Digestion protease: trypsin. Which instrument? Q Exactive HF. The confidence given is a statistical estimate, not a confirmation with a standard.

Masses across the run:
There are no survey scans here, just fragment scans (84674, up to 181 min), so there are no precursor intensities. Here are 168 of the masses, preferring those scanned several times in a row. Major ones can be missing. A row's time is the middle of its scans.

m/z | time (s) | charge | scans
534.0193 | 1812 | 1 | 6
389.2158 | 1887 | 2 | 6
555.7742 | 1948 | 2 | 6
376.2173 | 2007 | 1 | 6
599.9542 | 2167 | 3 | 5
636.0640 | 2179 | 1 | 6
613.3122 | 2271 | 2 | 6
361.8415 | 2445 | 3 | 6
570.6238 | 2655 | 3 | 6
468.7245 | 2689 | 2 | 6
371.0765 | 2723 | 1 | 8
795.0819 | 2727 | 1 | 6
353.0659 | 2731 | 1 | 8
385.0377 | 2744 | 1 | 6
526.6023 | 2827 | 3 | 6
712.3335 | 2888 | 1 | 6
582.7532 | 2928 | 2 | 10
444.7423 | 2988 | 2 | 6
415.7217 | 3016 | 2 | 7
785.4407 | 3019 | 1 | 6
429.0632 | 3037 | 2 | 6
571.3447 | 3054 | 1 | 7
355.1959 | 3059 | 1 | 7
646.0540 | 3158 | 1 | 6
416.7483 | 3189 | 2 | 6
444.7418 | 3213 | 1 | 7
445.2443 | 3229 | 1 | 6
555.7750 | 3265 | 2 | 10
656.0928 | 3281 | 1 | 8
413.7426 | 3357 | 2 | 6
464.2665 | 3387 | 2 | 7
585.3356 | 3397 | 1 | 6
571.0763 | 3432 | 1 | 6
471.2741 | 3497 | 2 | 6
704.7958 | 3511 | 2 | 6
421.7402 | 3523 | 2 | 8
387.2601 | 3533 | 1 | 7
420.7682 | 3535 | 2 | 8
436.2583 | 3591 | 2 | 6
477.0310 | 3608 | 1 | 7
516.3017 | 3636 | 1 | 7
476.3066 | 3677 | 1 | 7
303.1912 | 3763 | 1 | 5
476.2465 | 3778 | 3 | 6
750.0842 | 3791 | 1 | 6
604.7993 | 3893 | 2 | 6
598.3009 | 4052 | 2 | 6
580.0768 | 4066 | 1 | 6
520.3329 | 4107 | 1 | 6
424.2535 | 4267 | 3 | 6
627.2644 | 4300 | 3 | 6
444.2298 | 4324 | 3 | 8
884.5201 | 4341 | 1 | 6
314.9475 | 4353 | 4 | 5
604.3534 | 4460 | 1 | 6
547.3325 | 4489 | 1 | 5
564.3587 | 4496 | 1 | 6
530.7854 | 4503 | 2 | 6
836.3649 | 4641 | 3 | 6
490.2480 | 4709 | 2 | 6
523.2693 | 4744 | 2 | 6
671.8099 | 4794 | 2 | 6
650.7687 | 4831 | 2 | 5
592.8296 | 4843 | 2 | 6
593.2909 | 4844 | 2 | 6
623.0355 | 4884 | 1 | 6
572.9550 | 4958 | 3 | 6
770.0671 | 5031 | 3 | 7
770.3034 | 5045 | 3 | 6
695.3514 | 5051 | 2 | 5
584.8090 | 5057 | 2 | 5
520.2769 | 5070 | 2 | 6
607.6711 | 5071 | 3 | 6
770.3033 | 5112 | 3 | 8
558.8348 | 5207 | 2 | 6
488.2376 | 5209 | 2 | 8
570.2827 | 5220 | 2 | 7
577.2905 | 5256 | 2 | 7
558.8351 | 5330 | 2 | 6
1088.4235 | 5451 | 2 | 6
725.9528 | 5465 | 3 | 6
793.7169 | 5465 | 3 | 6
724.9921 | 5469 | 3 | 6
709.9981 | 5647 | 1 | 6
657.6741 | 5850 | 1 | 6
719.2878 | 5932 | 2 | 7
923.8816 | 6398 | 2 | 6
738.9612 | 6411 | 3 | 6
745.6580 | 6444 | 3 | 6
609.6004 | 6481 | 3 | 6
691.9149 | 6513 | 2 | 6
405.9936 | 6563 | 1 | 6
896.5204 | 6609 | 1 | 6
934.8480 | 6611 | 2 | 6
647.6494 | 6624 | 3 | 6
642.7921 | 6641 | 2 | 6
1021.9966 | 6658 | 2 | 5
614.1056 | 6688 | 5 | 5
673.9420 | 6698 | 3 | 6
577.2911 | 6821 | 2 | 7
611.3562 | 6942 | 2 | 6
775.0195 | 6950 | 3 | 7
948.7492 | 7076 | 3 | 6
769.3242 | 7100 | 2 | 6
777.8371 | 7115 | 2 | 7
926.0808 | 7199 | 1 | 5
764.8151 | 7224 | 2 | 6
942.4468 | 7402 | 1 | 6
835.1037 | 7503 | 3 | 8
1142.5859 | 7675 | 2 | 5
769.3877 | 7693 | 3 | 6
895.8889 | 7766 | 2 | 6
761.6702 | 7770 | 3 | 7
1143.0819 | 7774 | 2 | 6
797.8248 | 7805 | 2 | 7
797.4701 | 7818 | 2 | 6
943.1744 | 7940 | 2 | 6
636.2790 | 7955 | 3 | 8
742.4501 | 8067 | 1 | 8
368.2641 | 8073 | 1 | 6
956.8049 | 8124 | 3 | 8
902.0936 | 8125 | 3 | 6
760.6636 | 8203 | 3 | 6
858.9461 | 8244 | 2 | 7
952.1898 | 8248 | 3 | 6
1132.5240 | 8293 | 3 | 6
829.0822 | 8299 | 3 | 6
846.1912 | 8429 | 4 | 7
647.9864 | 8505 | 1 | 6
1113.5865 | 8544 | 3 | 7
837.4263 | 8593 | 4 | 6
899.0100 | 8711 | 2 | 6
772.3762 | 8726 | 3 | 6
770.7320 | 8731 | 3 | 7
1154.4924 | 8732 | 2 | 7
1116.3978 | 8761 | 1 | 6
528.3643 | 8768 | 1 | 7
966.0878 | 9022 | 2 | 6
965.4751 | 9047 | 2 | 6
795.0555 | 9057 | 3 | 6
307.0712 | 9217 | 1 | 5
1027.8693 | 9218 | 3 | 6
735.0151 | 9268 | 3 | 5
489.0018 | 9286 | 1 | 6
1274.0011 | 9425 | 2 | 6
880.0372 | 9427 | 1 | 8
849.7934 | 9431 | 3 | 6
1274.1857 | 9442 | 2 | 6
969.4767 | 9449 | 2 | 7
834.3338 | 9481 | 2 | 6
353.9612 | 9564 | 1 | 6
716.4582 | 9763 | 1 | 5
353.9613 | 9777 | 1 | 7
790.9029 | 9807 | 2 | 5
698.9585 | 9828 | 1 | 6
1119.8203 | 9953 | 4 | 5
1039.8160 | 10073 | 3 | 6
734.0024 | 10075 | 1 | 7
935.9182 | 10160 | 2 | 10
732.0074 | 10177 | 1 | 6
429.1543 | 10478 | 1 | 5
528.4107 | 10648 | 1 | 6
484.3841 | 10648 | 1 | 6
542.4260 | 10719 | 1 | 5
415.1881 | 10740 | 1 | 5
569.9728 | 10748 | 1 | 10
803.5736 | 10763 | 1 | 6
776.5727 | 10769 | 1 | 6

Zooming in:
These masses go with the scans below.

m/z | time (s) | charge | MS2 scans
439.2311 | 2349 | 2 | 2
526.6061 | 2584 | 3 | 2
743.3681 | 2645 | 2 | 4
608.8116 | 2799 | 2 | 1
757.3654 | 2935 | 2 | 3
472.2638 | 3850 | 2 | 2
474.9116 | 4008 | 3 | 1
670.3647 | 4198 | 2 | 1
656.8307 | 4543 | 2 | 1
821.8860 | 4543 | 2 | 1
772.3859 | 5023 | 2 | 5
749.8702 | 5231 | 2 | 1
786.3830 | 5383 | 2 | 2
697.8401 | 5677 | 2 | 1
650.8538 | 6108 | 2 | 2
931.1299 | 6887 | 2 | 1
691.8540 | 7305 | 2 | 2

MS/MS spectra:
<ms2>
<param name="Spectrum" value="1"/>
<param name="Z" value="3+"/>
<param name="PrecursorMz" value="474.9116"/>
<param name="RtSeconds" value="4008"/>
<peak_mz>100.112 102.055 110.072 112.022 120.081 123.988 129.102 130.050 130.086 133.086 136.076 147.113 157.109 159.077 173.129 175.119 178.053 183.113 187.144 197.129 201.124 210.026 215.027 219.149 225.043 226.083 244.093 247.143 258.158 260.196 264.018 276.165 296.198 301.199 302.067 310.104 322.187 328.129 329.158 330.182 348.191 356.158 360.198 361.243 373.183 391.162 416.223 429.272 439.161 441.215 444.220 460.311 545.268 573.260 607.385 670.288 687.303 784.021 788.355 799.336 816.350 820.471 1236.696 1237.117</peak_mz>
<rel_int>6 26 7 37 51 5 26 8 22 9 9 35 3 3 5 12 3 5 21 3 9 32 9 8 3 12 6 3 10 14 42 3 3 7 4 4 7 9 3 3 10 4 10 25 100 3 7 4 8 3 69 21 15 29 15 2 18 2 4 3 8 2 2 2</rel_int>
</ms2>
Fragment matches:
373.183 → b3
444.220 → b4
120.081 → immonium F
147.113 → y1
573.260 → b5
102.055 → immonium E
129.102 → y1-18
361.243 → y3
130.086 → y1-17
460.311 → y4
687.303 → b6
607.385 → y5
545.268 → a5
260.196 → y2
226.083 → internal-EN-18
258.158 → b2
360.198 → y6-17^2+
348.191 → internal-FVT
201.124 → internal-VT
219.149 → internal-FV-28
816.350 → b7
416.223 → a4
244.093 → internal-EN
173.129 → internal-VT-28
183.113 → internal-VT-18
356.158 → b3-17
788.355 → a7
247.143 → internal-FV
330.182 → internal-FVT-18
799.336 → b7-17
391.162 → internal-NEF
670.288 → b6-17
Best match: RTN(+0.98)AENEFVTIK (confidence 99%)

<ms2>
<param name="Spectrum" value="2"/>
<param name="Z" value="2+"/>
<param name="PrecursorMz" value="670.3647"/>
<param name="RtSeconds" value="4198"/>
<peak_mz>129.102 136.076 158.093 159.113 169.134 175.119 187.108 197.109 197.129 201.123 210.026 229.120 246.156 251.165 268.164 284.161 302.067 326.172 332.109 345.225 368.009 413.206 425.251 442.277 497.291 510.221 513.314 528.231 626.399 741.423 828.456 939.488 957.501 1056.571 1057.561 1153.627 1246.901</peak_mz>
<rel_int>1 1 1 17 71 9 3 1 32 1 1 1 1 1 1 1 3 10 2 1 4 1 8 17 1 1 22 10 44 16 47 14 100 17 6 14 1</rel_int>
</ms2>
Fragment matches:
957.501 → y9
169.134 → internal-VP-28
828.456 → y8
626.399 → y6
197.129 → internal-VP
513.314 → y5
442.277 → y4
1056.571 → y10
159.113 → a2
741.423 → y7
1153.627 → y11
939.488 → y9-18
326.172 → internal-PVE
528.231 → internal-PVESD
175.119 → y1
425.251 → y4-17
187.108 → b2
332.109 → internal-ESD
413.206 → internal-PVES
268.164 → internal-APV
229.120 → internal-VE
284.161 → b3
201.123 → internal-VE-28
246.156 → y2
345.225 → y3
158.093 → y1-17
Best match: SVPVESDIAPVAR (confidence 99%)

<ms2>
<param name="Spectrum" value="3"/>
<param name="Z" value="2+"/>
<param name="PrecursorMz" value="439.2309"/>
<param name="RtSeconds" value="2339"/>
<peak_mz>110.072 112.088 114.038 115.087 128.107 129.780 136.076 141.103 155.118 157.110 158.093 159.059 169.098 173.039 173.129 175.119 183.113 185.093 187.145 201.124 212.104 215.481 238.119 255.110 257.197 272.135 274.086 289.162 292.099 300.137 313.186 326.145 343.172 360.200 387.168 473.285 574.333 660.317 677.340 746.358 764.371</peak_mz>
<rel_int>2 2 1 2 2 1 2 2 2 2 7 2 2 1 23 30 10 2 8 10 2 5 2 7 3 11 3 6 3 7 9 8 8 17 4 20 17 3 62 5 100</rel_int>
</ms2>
Fragment matches:
764.371 → y7
677.340 → y6
175.119 → y1
173.129 → a2
473.285 → y4
360.200 → y3
574.333 → y5
272.135 → y2-17
183.113 → b2-18
201.124 → b2
343.172 → y3-17
158.093 → y1-17
289.162 → y2
746.358 → y7-18
387.168 → b4-18
274.086 → internal-SCT-18
660.317 → y6-17
292.099 → internal-SCT
112.088 → immonium R-17
157.110 → y1-18
Best match: ISCTIANR (confidence 90%)

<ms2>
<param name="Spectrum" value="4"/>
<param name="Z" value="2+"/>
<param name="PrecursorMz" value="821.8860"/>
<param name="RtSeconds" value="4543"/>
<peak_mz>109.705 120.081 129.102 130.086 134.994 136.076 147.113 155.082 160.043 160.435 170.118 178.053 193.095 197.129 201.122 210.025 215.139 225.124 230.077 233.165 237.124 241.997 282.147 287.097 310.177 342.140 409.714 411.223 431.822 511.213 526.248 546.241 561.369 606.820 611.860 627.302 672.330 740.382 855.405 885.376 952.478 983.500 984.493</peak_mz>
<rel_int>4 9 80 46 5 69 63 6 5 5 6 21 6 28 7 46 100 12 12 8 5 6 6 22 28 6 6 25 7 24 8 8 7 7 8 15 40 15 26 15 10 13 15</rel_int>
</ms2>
Fragment matches:
215.139 → a2
129.102 → y1-18
136.076 → immonium Y
147.113 → y1
130.086 → y1-17
310.177 → y2
855.405 → y7
411.223 → y3
511.213 → b6-18
287.097 → internal-GGDG
740.382 → y6
627.302 → y5
885.376 → b9-18
983.500 → y8
230.077 → internal-GGD
225.124 → b2-18
526.248 → y4
282.147 → b3-18
Best match: EIGGDGMKDITDTYK (confidence 99%)

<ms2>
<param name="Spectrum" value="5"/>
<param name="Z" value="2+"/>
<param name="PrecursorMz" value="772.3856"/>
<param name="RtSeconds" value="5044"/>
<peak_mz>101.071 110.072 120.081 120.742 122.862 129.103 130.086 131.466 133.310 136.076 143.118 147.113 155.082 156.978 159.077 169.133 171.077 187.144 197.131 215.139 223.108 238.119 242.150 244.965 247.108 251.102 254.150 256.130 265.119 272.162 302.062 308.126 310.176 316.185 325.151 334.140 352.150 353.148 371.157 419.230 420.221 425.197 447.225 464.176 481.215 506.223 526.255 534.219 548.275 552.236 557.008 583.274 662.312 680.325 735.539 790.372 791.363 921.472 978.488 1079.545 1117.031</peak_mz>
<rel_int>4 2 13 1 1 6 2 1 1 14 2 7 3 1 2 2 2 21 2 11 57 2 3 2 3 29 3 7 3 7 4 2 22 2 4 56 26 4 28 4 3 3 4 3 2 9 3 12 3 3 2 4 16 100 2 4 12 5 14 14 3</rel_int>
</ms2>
Fragment matches:
680.325 → y6
223.108 → a2
334.140 → b3-18
251.102 → b2
371.157 → internal-PGTD
352.150 → b3
310.176 → y2
187.144 → internal-TI-28
662.312 → y6-18
978.488 → y9
1079.545 → y10
136.076 → immonium Y
534.219 → internal-PGTDY
791.363 → y7-17
215.139 → internal-TI
272.162 → internal-ITG
147.113 → y1
256.130 → internal-PGT
129.103 → y1-18
921.472 → y8
447.225 → b4-18
583.274 → y5
790.372 → y7-18
101.071 → immonium Q
242.150 → internal-LQ
526.255 → y4
254.150 → internal-ITG-18
247.108 → internal-YT-18
548.275 → b5-18
425.197 → y3
155.082 → internal-PG
265.119 → internal-YT
197.131 → internal-TI-18
159.077 → internal-TG
238.119 → internal-PGT-18
316.185 → internal-TIT
130.086 → y1-17
Best match: SYTITGLQPGTDYK (confidence 99%)

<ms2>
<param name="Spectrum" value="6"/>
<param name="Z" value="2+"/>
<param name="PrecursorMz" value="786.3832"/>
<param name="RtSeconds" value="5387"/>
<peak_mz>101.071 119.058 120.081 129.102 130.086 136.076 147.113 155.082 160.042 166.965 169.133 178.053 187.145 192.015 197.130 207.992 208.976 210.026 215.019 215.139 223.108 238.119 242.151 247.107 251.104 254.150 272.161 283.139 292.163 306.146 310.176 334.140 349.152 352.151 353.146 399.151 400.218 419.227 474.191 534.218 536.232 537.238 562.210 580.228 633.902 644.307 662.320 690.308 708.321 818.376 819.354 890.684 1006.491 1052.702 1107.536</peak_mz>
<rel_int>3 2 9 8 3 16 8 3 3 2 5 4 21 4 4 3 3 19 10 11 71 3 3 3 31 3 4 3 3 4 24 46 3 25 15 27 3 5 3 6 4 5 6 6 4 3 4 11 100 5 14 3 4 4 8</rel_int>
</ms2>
Against scan 5, the neutral mass is about 28.00 Da heavier. The peaks in common include that scan's b2, b3, y1 and y2. Moved by the same mass: scan 5's y6 to 708.321, y9 to 1006.491, y10 to 1107.536.
Fragment matches:
708.321 → y6
223.108 → a2
334.140 → b3-18
251.104 → b2
399.151 → internal-PGT(+27.99)D
352.151 → b3
310.176 → y2
187.145 → internal-TI-28
136.076 → immonium Y
819.354 → y7-17
215.139 → internal-TI
690.308 → y6-18
147.113 → y1
1107.536 → y10
129.102 → y1-18
818.376 → y7-18
272.161 → internal-ITG
197.130 → internal-TI-18
1006.491 → y9
536.232 → y4-18
101.071 → immonium Q
400.218 → internal-TGLQ
130.086 → y1-17
242.151 → internal-LQ
155.082 → internal-PG
254.150 → internal-ITG-18
283.139 → internal-QPG
Best match: SYTITGLQPGT(+27.99)DYK (confidence 85%)

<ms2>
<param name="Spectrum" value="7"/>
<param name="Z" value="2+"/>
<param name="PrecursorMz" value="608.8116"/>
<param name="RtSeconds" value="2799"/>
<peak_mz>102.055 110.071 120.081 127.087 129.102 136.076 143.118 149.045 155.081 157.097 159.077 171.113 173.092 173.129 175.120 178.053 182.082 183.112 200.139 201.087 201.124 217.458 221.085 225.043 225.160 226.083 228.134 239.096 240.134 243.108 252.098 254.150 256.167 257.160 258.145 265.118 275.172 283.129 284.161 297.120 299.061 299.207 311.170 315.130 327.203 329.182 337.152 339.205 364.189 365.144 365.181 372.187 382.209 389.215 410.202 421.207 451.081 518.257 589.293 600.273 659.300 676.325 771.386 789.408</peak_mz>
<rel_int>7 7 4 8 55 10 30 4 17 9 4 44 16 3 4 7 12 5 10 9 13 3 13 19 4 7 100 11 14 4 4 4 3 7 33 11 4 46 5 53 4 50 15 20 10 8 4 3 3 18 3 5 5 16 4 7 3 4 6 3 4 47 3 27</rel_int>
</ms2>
Fragment matches:
129.102 → y1-18
297.120 → b3-18
676.325 → y6
258.145 → y2-17
789.408 → y7
315.130 → b3
389.215 → y3
173.092 → a2
201.087 → b2
257.160 → y2-18
102.055 → a1
589.293 → y5
372.187 → y3-17
659.300 → y6-17
275.172 → y2
518.257 → y4
410.202 → b4-18
Best match: EANLLSAENQK (confidence 99%)

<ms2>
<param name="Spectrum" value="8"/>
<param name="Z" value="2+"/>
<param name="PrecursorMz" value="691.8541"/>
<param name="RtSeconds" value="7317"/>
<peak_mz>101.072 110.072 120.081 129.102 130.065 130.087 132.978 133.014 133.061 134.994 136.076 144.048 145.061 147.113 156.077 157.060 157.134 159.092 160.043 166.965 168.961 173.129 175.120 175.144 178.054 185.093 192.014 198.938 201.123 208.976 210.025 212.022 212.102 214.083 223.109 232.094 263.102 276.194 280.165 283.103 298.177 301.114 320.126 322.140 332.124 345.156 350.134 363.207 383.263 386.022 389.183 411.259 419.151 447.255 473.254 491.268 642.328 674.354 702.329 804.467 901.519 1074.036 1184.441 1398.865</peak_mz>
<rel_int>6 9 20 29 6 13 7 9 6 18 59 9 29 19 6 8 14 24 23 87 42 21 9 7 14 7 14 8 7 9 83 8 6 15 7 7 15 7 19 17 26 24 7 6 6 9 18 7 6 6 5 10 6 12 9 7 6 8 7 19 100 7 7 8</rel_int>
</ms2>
Fragment matches:
901.519 → y8
136.076 → immonium Y
145.061 → b2
129.102 → y1-18
298.177 → internal-PSL
301.114 → b4-18
147.113 → y1
280.165 → internal-PSL-18
804.467 → y7
214.083 → b3-18
130.087 → y1-17
411.259 → internal-PSLL
473.254 → y4-18
363.207 → y3
491.268 → y4
232.094 → b3
642.328 → internal-PSLLQC
101.072 → immonium Q
Best match: SGSSYPSLLQCLK (confidence 90%)

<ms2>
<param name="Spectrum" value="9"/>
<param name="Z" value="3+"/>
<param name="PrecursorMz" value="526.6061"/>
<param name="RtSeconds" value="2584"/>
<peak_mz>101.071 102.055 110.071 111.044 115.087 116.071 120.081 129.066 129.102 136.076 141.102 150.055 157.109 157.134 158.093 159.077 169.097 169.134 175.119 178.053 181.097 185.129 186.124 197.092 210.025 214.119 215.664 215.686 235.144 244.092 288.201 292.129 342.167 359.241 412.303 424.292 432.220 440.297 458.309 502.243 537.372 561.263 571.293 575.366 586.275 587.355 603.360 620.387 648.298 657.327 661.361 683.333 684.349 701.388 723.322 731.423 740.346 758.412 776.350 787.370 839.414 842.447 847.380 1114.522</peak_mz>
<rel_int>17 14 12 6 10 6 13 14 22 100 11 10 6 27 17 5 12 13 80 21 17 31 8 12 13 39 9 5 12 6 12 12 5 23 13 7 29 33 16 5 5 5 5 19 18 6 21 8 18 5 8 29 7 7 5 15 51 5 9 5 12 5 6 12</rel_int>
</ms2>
Fragment matches:
136.076 → immonium Y
175.119 → y1
440.297 → b4
432.220 → y4
603.360 → b5
575.366 → a5
648.298 → y6
158.093 → y1-17
101.071 → immonium Q
731.423 → b6
102.055 → immonium E
412.303 → a4
776.350 → y8
157.109 → y1-18
561.263 → y5
842.447 → b8-17
Best match: RLAVYQAGASEGAER (confidence 99%)

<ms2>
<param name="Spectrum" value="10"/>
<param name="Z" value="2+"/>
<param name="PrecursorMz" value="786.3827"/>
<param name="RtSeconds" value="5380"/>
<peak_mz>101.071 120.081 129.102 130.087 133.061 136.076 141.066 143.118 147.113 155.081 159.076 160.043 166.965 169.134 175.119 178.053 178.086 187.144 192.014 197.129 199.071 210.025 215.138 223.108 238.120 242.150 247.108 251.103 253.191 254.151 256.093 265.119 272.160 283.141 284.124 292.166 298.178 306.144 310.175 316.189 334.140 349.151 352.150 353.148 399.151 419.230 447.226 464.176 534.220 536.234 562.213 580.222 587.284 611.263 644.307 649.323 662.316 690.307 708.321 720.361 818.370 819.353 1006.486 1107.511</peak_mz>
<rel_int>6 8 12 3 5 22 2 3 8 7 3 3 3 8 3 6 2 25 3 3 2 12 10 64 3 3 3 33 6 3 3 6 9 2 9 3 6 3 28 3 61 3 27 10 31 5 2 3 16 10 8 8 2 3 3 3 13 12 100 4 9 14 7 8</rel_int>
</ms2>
The same precursor as scan 6 and at about the same time. Shared peaks include that scan's b2, b3, y1, y2, y6 and y9.
Fragment matches:
708.321 → y6
223.108 → a2
334.140 → b3-18
251.103 → b2
399.151 → internal-PGT(+27.99)D
310.175 → y2
352.150 → b3
187.144 → internal-TI-28
136.076 → immonium Y
819.353 → y7-17
690.307 → y6-18
129.102 → y1-18
536.234 → y4-18
215.138 → internal-TI
284.124 → internal-PGT(+27.99)
818.370 → y7-18
272.160 → internal-ITG
147.113 → y1
562.213 → internal-PGT(+27.99)DY
1006.486 → y9
155.081 → internal-PG
101.071 → immonium Q
265.119 → internal-YT
298.178 → internal-TIT-18
159.076 → internal-TG
292.166 → y2-18
254.151 → internal-ITG-18
611.263 → y5
130.087 → y1-17
247.108 → internal-YT-18
197.129 → internal-TI-18
242.150 → internal-LQ
316.189 → internal-TIT
141.066 → internal-TG-18
283.141 → internal-QPG
447.226 → b4-18
Best match: SYTITGLQPGT(+27.99)DYK (confidence 85%)

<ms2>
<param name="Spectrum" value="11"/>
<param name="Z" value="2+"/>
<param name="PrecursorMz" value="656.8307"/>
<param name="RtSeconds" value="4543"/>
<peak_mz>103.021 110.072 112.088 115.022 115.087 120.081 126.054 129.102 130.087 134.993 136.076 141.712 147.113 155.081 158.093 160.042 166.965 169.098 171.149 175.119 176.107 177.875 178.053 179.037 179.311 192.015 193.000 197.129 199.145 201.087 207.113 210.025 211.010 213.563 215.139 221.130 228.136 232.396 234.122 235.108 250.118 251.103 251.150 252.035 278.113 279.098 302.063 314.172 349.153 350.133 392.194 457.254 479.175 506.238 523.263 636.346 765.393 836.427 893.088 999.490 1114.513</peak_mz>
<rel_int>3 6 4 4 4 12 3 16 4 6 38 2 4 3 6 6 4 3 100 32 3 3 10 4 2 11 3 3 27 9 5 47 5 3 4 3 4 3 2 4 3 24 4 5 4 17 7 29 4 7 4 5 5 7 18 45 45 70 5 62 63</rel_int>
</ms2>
Fragment matches:
171.149 → a2
836.427 → y7
1114.513 → y9
999.490 → y8
636.346 → y5
765.393 → y6
136.076 → immonium Y
175.119 → y1
314.172 → b3
199.145 → b2
251.103 → internal-DY-28
523.263 → y4
279.098 → internal-DY
201.087 → internal-AE
506.238 → y4-17
350.133 → internal-DYA
158.093 → y1-17
207.113 → internal-YA-28
479.175 → internal-DYAE
278.113 → internal-NY
228.136 → internal-IN
112.088 → immonium R-17
235.108 → internal-YA
392.194 → y3-17
349.153 → internal-NYA
250.118 → internal-NY-28
Best match: VVDYAEINYAR (confidence 99%)

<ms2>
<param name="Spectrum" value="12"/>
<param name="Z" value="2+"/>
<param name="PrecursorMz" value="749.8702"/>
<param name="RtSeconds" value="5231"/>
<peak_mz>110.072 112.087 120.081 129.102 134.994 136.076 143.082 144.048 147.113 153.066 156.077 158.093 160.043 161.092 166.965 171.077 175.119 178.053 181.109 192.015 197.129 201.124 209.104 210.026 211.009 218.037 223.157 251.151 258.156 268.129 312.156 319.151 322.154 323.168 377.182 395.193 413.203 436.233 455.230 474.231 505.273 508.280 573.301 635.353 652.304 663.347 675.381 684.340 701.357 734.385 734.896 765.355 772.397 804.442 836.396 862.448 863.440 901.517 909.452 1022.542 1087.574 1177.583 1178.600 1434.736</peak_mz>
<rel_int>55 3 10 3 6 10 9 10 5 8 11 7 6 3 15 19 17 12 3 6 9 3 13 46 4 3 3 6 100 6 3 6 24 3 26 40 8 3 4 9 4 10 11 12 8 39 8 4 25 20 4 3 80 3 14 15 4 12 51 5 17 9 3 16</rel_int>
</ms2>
Fragment matches:
258.156 → y2-64
772.397 → y7-64
110.072 → immonium H
909.452 → y8-64
395.193 → b4-18
663.347 → b6
701.357 → y6-64
322.154 → y2
734.385 → b7
175.119 → y1
862.448 → b8
836.396 → y7
635.353 → a6
573.301 → y5-64
508.280 → b5-18
197.129 → a2
1177.583 → b11
474.231 → y4-64
413.203 → b4
158.093 → y1-17
1022.542 → y9-64
765.355 → y6
312.156 → b3
436.233 → internal-HAQV
323.168 → b6-18^2+
112.087 → immonium R-17
Best match: (-17.03)-QISTLHAQVTDM(+15.99)R (confidence 99%)

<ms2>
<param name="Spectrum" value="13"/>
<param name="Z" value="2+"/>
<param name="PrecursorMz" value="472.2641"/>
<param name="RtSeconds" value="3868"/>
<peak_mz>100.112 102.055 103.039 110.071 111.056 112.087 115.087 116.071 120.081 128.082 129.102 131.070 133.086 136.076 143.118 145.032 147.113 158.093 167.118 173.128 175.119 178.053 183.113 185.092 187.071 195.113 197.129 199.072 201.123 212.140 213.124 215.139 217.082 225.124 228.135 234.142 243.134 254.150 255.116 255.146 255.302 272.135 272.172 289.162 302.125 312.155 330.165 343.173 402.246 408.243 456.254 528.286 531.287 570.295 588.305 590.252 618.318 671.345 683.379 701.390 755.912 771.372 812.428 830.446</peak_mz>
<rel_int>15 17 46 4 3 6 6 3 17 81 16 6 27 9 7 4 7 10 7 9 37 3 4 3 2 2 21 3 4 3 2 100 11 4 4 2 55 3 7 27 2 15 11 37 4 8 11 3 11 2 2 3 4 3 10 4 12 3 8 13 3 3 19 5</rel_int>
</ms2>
Fragment matches:
175.119 → y1
255.146 → y2-17
272.172 → y2
158.093 → y1-17
588.305 → y5
112.087 → immonium R-17
671.345 → b6
570.295 → b5
456.254 → b4
Best match: TRPTNTPR with an M+1 precursor (confidence 65%)

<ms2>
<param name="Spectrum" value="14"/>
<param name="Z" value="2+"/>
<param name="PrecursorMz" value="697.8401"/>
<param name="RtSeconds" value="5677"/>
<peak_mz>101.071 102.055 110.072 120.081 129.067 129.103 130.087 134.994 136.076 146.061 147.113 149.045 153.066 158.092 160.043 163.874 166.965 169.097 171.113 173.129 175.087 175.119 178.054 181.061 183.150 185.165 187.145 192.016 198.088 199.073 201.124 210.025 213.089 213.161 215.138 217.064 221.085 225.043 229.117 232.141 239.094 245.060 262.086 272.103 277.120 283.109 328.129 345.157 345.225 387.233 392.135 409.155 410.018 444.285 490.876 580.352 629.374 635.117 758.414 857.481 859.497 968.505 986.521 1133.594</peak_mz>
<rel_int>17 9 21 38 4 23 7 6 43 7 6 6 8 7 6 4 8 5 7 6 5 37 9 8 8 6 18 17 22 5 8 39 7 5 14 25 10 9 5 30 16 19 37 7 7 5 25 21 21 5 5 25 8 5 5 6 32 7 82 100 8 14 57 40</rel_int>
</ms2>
Fragment matches:
857.481 → y8
758.414 → y7
986.521 → y9
1133.594 → y10
120.081 → immonium F
262.086 → b2
175.119 → y1
629.374 → y6
232.141 → y2
409.155 → b3
198.088 → b2-64
345.157 → b3-64
345.225 → y3
245.060 → b2-17
968.505 → y9-18
102.055 → immonium E
201.124 → internal-EV-28
158.092 → y1-17
277.120 → internal-FE
171.113 → internal-AV
185.165 → internal-VL-28
229.117 → internal-EV
213.161 → internal-VL
Best match: M(+15.99)NFEVENAVLGR (confidence 99%)

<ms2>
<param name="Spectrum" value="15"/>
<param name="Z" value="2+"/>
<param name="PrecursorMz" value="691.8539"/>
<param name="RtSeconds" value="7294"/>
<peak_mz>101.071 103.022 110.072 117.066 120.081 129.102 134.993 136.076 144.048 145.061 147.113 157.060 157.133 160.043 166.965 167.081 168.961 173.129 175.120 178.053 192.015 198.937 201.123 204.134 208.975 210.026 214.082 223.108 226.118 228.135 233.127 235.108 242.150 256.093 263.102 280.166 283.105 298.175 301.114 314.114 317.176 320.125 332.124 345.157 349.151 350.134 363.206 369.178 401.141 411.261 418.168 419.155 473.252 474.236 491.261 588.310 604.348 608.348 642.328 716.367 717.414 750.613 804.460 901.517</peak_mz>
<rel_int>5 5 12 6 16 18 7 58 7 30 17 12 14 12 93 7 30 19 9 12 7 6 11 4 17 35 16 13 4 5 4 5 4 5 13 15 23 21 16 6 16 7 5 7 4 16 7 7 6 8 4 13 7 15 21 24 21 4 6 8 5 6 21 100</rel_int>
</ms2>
The same precursor as scan 8 and at about the same time. The peaks in common include scan 8's b2, y1, y3, y4, y7 and y8.
Fragment matches:
901.517 → y8
136.076 → immonium Y
145.061 → b2
298.175 → internal-PSL
804.460 → y7
491.261 → y4
604.348 → y5
129.102 → y1-18
147.113 → y1
301.114 → b4-18
214.082 → b3-18
280.166 → internal-PSL-18
474.236 → y4-17
411.261 → internal-PSLL
363.206 → y3
345.157 → internal-LQC
473.252 → y4-18
117.066 → a2
642.328 → internal-PSLLQC
101.071 → immonium Q
Best match: SGSSYPSLLQCLK (confidence 90%)

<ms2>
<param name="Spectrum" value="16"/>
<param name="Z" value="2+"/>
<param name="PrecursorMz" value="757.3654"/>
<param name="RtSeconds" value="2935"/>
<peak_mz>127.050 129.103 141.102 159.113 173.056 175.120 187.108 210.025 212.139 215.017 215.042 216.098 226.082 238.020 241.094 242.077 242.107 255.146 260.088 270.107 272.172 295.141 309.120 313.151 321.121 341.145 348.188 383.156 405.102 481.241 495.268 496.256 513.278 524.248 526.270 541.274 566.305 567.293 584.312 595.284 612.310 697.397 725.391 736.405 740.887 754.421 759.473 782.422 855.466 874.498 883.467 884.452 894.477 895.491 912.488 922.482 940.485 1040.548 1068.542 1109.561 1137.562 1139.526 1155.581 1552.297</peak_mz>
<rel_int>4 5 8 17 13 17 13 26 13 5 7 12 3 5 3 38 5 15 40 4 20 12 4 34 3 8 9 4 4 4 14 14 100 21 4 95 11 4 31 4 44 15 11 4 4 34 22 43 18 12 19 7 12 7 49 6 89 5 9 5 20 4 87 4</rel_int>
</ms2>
Fragment matches:
513.278 → y5
1155.581 → y12
912.488 → y10
260.088 → b3
242.077 → b3-18
754.421 → y8
313.151 → internal-APGS
584.312 → y6
1137.562 → y12-18
272.172 → y2
855.466 → y9
175.120 → y1
159.113 → internal-SV-28
255.146 → y2-17
697.397 → y7
496.256 → y5-17
495.268 → y5-18
187.108 → internal-SV
173.056 → b2
216.098 → internal-GTG
894.477 → y10-18
566.305 → y6-18
341.145 → b4-18
1040.548 → y11
736.405 → y8-18
567.293 → y6-17
Best match: GDSVS(+27.99)QGTGLAPGSPR (confidence 35%) or GDSVSQGT(+27.99)GLAPGSPR (confidence 25%) or GDSVSQGTGLAPGS(+27.99)PR (confidence 25%)

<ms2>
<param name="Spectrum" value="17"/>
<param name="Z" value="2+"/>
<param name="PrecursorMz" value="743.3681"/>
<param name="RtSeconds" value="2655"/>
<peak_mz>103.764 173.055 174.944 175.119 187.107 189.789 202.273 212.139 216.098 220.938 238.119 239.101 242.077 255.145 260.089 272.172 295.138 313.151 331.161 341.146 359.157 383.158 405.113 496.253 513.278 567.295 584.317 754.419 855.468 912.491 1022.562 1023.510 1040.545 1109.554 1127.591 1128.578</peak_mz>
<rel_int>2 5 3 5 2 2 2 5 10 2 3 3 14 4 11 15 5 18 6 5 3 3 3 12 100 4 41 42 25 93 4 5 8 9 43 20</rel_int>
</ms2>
Fragment matches:
513.278 → y5
912.491 → y10
1127.591 → y12
754.419 → y8
584.317 → y6
855.468 → y9
313.151 → internal-APGS
272.172 → y2
242.077 → b3-18
496.253 → y5-17
260.089 → b3
216.098 → internal-SQ
1040.545 → y11
331.161 → a4
341.146 → b4-18
173.055 → b2
175.119 → y1
1023.510 → y11-17
567.295 → y6-17
255.145 → y2-17
359.157 → b4
187.107 → internal-SV
Best match: GDSVSQGTGLAPGSPR (confidence 99%)

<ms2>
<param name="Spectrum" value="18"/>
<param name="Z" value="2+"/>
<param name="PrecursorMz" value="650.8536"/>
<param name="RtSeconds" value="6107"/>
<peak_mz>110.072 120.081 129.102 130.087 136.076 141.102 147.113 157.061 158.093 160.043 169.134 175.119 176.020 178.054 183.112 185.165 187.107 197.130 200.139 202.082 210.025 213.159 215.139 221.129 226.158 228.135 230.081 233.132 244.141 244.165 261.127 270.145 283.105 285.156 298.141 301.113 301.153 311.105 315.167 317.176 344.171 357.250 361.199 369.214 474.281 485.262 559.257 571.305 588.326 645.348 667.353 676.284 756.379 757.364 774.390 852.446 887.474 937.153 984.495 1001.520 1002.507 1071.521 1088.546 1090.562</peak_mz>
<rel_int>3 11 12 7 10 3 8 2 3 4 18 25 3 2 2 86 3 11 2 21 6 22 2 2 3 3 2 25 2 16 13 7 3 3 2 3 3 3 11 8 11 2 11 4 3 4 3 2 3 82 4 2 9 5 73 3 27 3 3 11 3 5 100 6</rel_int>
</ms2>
Fragment matches:
1088.546 → y9
185.165 → a2
645.348 → y5
774.390 → y6
887.474 → y7
175.119 → y1
213.159 → b2
202.082 → internal-SN
344.171 → y2-17
315.167 → internal-SNL
361.199 → y2
1001.520 → y8
756.379 → y6-18
1071.521 → y9-17
757.364 → y6-17
984.495 → y8-17
283.105 → internal-EGN-18
588.326 → y4
285.156 → internal-GNL
301.113 → internal-EGN
301.153 → internal-VSN
158.093 → y1-17
474.281 → y3
228.135 → internal-NL
187.107 → internal-VS
571.305 → y4-17
200.139 → internal-NL-28
Best match: LVSNLEGNLWR (confidence 99%)

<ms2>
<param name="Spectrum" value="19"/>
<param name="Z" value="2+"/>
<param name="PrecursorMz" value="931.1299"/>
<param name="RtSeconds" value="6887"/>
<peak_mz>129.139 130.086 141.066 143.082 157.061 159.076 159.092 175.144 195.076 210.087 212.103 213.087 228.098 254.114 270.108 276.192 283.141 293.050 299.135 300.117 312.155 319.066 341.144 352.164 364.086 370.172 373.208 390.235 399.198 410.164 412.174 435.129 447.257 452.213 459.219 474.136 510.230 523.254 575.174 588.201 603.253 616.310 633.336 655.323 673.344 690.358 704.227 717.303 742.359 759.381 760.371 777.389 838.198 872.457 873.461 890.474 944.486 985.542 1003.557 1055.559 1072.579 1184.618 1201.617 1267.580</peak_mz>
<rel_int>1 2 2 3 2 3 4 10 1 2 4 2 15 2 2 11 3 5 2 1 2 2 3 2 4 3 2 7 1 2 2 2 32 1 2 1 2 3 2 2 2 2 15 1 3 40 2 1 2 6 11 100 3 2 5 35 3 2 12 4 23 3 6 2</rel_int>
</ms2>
Fragment matches: -
Best match: none found

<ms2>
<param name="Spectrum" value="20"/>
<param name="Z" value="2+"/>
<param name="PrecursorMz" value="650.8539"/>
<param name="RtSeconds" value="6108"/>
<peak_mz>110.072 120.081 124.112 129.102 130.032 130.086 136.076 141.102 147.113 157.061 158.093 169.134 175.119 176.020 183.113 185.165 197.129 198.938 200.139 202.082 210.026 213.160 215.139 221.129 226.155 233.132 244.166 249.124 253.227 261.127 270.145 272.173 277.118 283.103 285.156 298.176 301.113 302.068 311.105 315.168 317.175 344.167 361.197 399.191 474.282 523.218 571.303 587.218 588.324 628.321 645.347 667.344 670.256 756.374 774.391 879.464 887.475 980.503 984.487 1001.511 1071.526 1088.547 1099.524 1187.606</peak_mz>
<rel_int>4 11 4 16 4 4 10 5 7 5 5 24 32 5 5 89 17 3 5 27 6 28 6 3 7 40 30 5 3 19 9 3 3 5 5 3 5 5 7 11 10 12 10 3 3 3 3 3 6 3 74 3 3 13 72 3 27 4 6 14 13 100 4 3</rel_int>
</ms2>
The same precursor as scan 18 and at about the same time. The peaks in common include that scan's y2, y3, y4, y5, y6, y7, y8 and y9.
Fragment matches:
1088.547 → y9
185.165 → a2
645.347 → y5
774.391 → y6
175.119 → y1
213.160 → b2
202.082 → internal-SN
887.475 → y7
1001.511 → y8
756.374 → y6-18
1071.526 → y9-17
344.167 → y2-17
315.168 → internal-SNL
361.197 → y2
984.487 → y8-17
588.324 → y4
285.156 → internal-GNL
158.093 → y1-17
283.103 → internal-EGN-18
301.113 → internal-EGN
474.282 → y3
1187.606 → y10
571.303 → y4-17
628.321 → y5-17
Best match: LVSNLEGNLWR (confidence 99%)

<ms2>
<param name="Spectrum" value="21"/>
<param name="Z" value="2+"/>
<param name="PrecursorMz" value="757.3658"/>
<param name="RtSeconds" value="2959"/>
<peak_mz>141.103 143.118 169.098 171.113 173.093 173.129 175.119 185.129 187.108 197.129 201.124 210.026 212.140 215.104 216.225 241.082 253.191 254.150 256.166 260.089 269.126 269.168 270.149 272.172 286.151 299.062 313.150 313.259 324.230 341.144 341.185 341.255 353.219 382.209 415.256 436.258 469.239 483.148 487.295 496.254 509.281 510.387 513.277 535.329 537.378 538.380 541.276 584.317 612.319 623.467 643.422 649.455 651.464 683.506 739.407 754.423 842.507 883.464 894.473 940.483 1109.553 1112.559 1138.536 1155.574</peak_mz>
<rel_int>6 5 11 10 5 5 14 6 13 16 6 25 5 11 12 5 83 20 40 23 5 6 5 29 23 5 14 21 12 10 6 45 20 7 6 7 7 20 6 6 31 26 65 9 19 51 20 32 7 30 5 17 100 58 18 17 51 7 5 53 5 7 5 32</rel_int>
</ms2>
Against scan 17, the neutral mass is about 28.00 Da heavier. Shared peaks include scan 17's b3, y1, y2, y5, y6 and y8. Moved by the same mass: scan 17's y9 to 883.464, y10 to 940.483, y12 to 1155.574.
Fragment matches:
513.277 → y5
940.483 → y10
584.317 → y6
1155.574 → y12
272.172 → y2
260.089 → b3
754.423 → y8
313.150 → internal-APGS
175.119 → y1
341.144 → b4-18
883.464 → y9
496.254 → y5-17
1138.536 → y12-17
Best match: GDSVSQGT(+27.99)GLAPGSPR (confidence 90%)

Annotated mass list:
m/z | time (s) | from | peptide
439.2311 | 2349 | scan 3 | ISCTIANR
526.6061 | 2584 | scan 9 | RLAVYQAGASEGAER
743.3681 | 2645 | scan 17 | GDSVSQGTGLAPGSPR
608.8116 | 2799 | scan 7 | EANLLSAENQK
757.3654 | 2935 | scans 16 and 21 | GDSVSQGT(+27.99)GLAPGSPR
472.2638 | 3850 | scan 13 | TRPTNTPR with an M+1 precursor (uncertain)
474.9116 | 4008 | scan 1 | RTN(+0.98)AENEFVTIK
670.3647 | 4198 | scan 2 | SVPVESDIAPVAR
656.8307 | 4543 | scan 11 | VVDYAEINYAR
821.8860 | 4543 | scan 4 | EIGGDGMKDITDTYK
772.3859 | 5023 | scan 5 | SYTITGLQPGTDYK
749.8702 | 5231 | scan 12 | (-17.03)-QISTLHAQVTDM(+15.99)R
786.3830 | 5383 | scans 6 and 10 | SYTITGLQPGT(+27.99)DYK
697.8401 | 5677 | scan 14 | M(+15.99)NFEVENAVLGR
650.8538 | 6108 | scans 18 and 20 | LVSNLEGNLWR
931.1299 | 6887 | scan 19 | no label
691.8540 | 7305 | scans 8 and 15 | SGSSYPSLLQCLK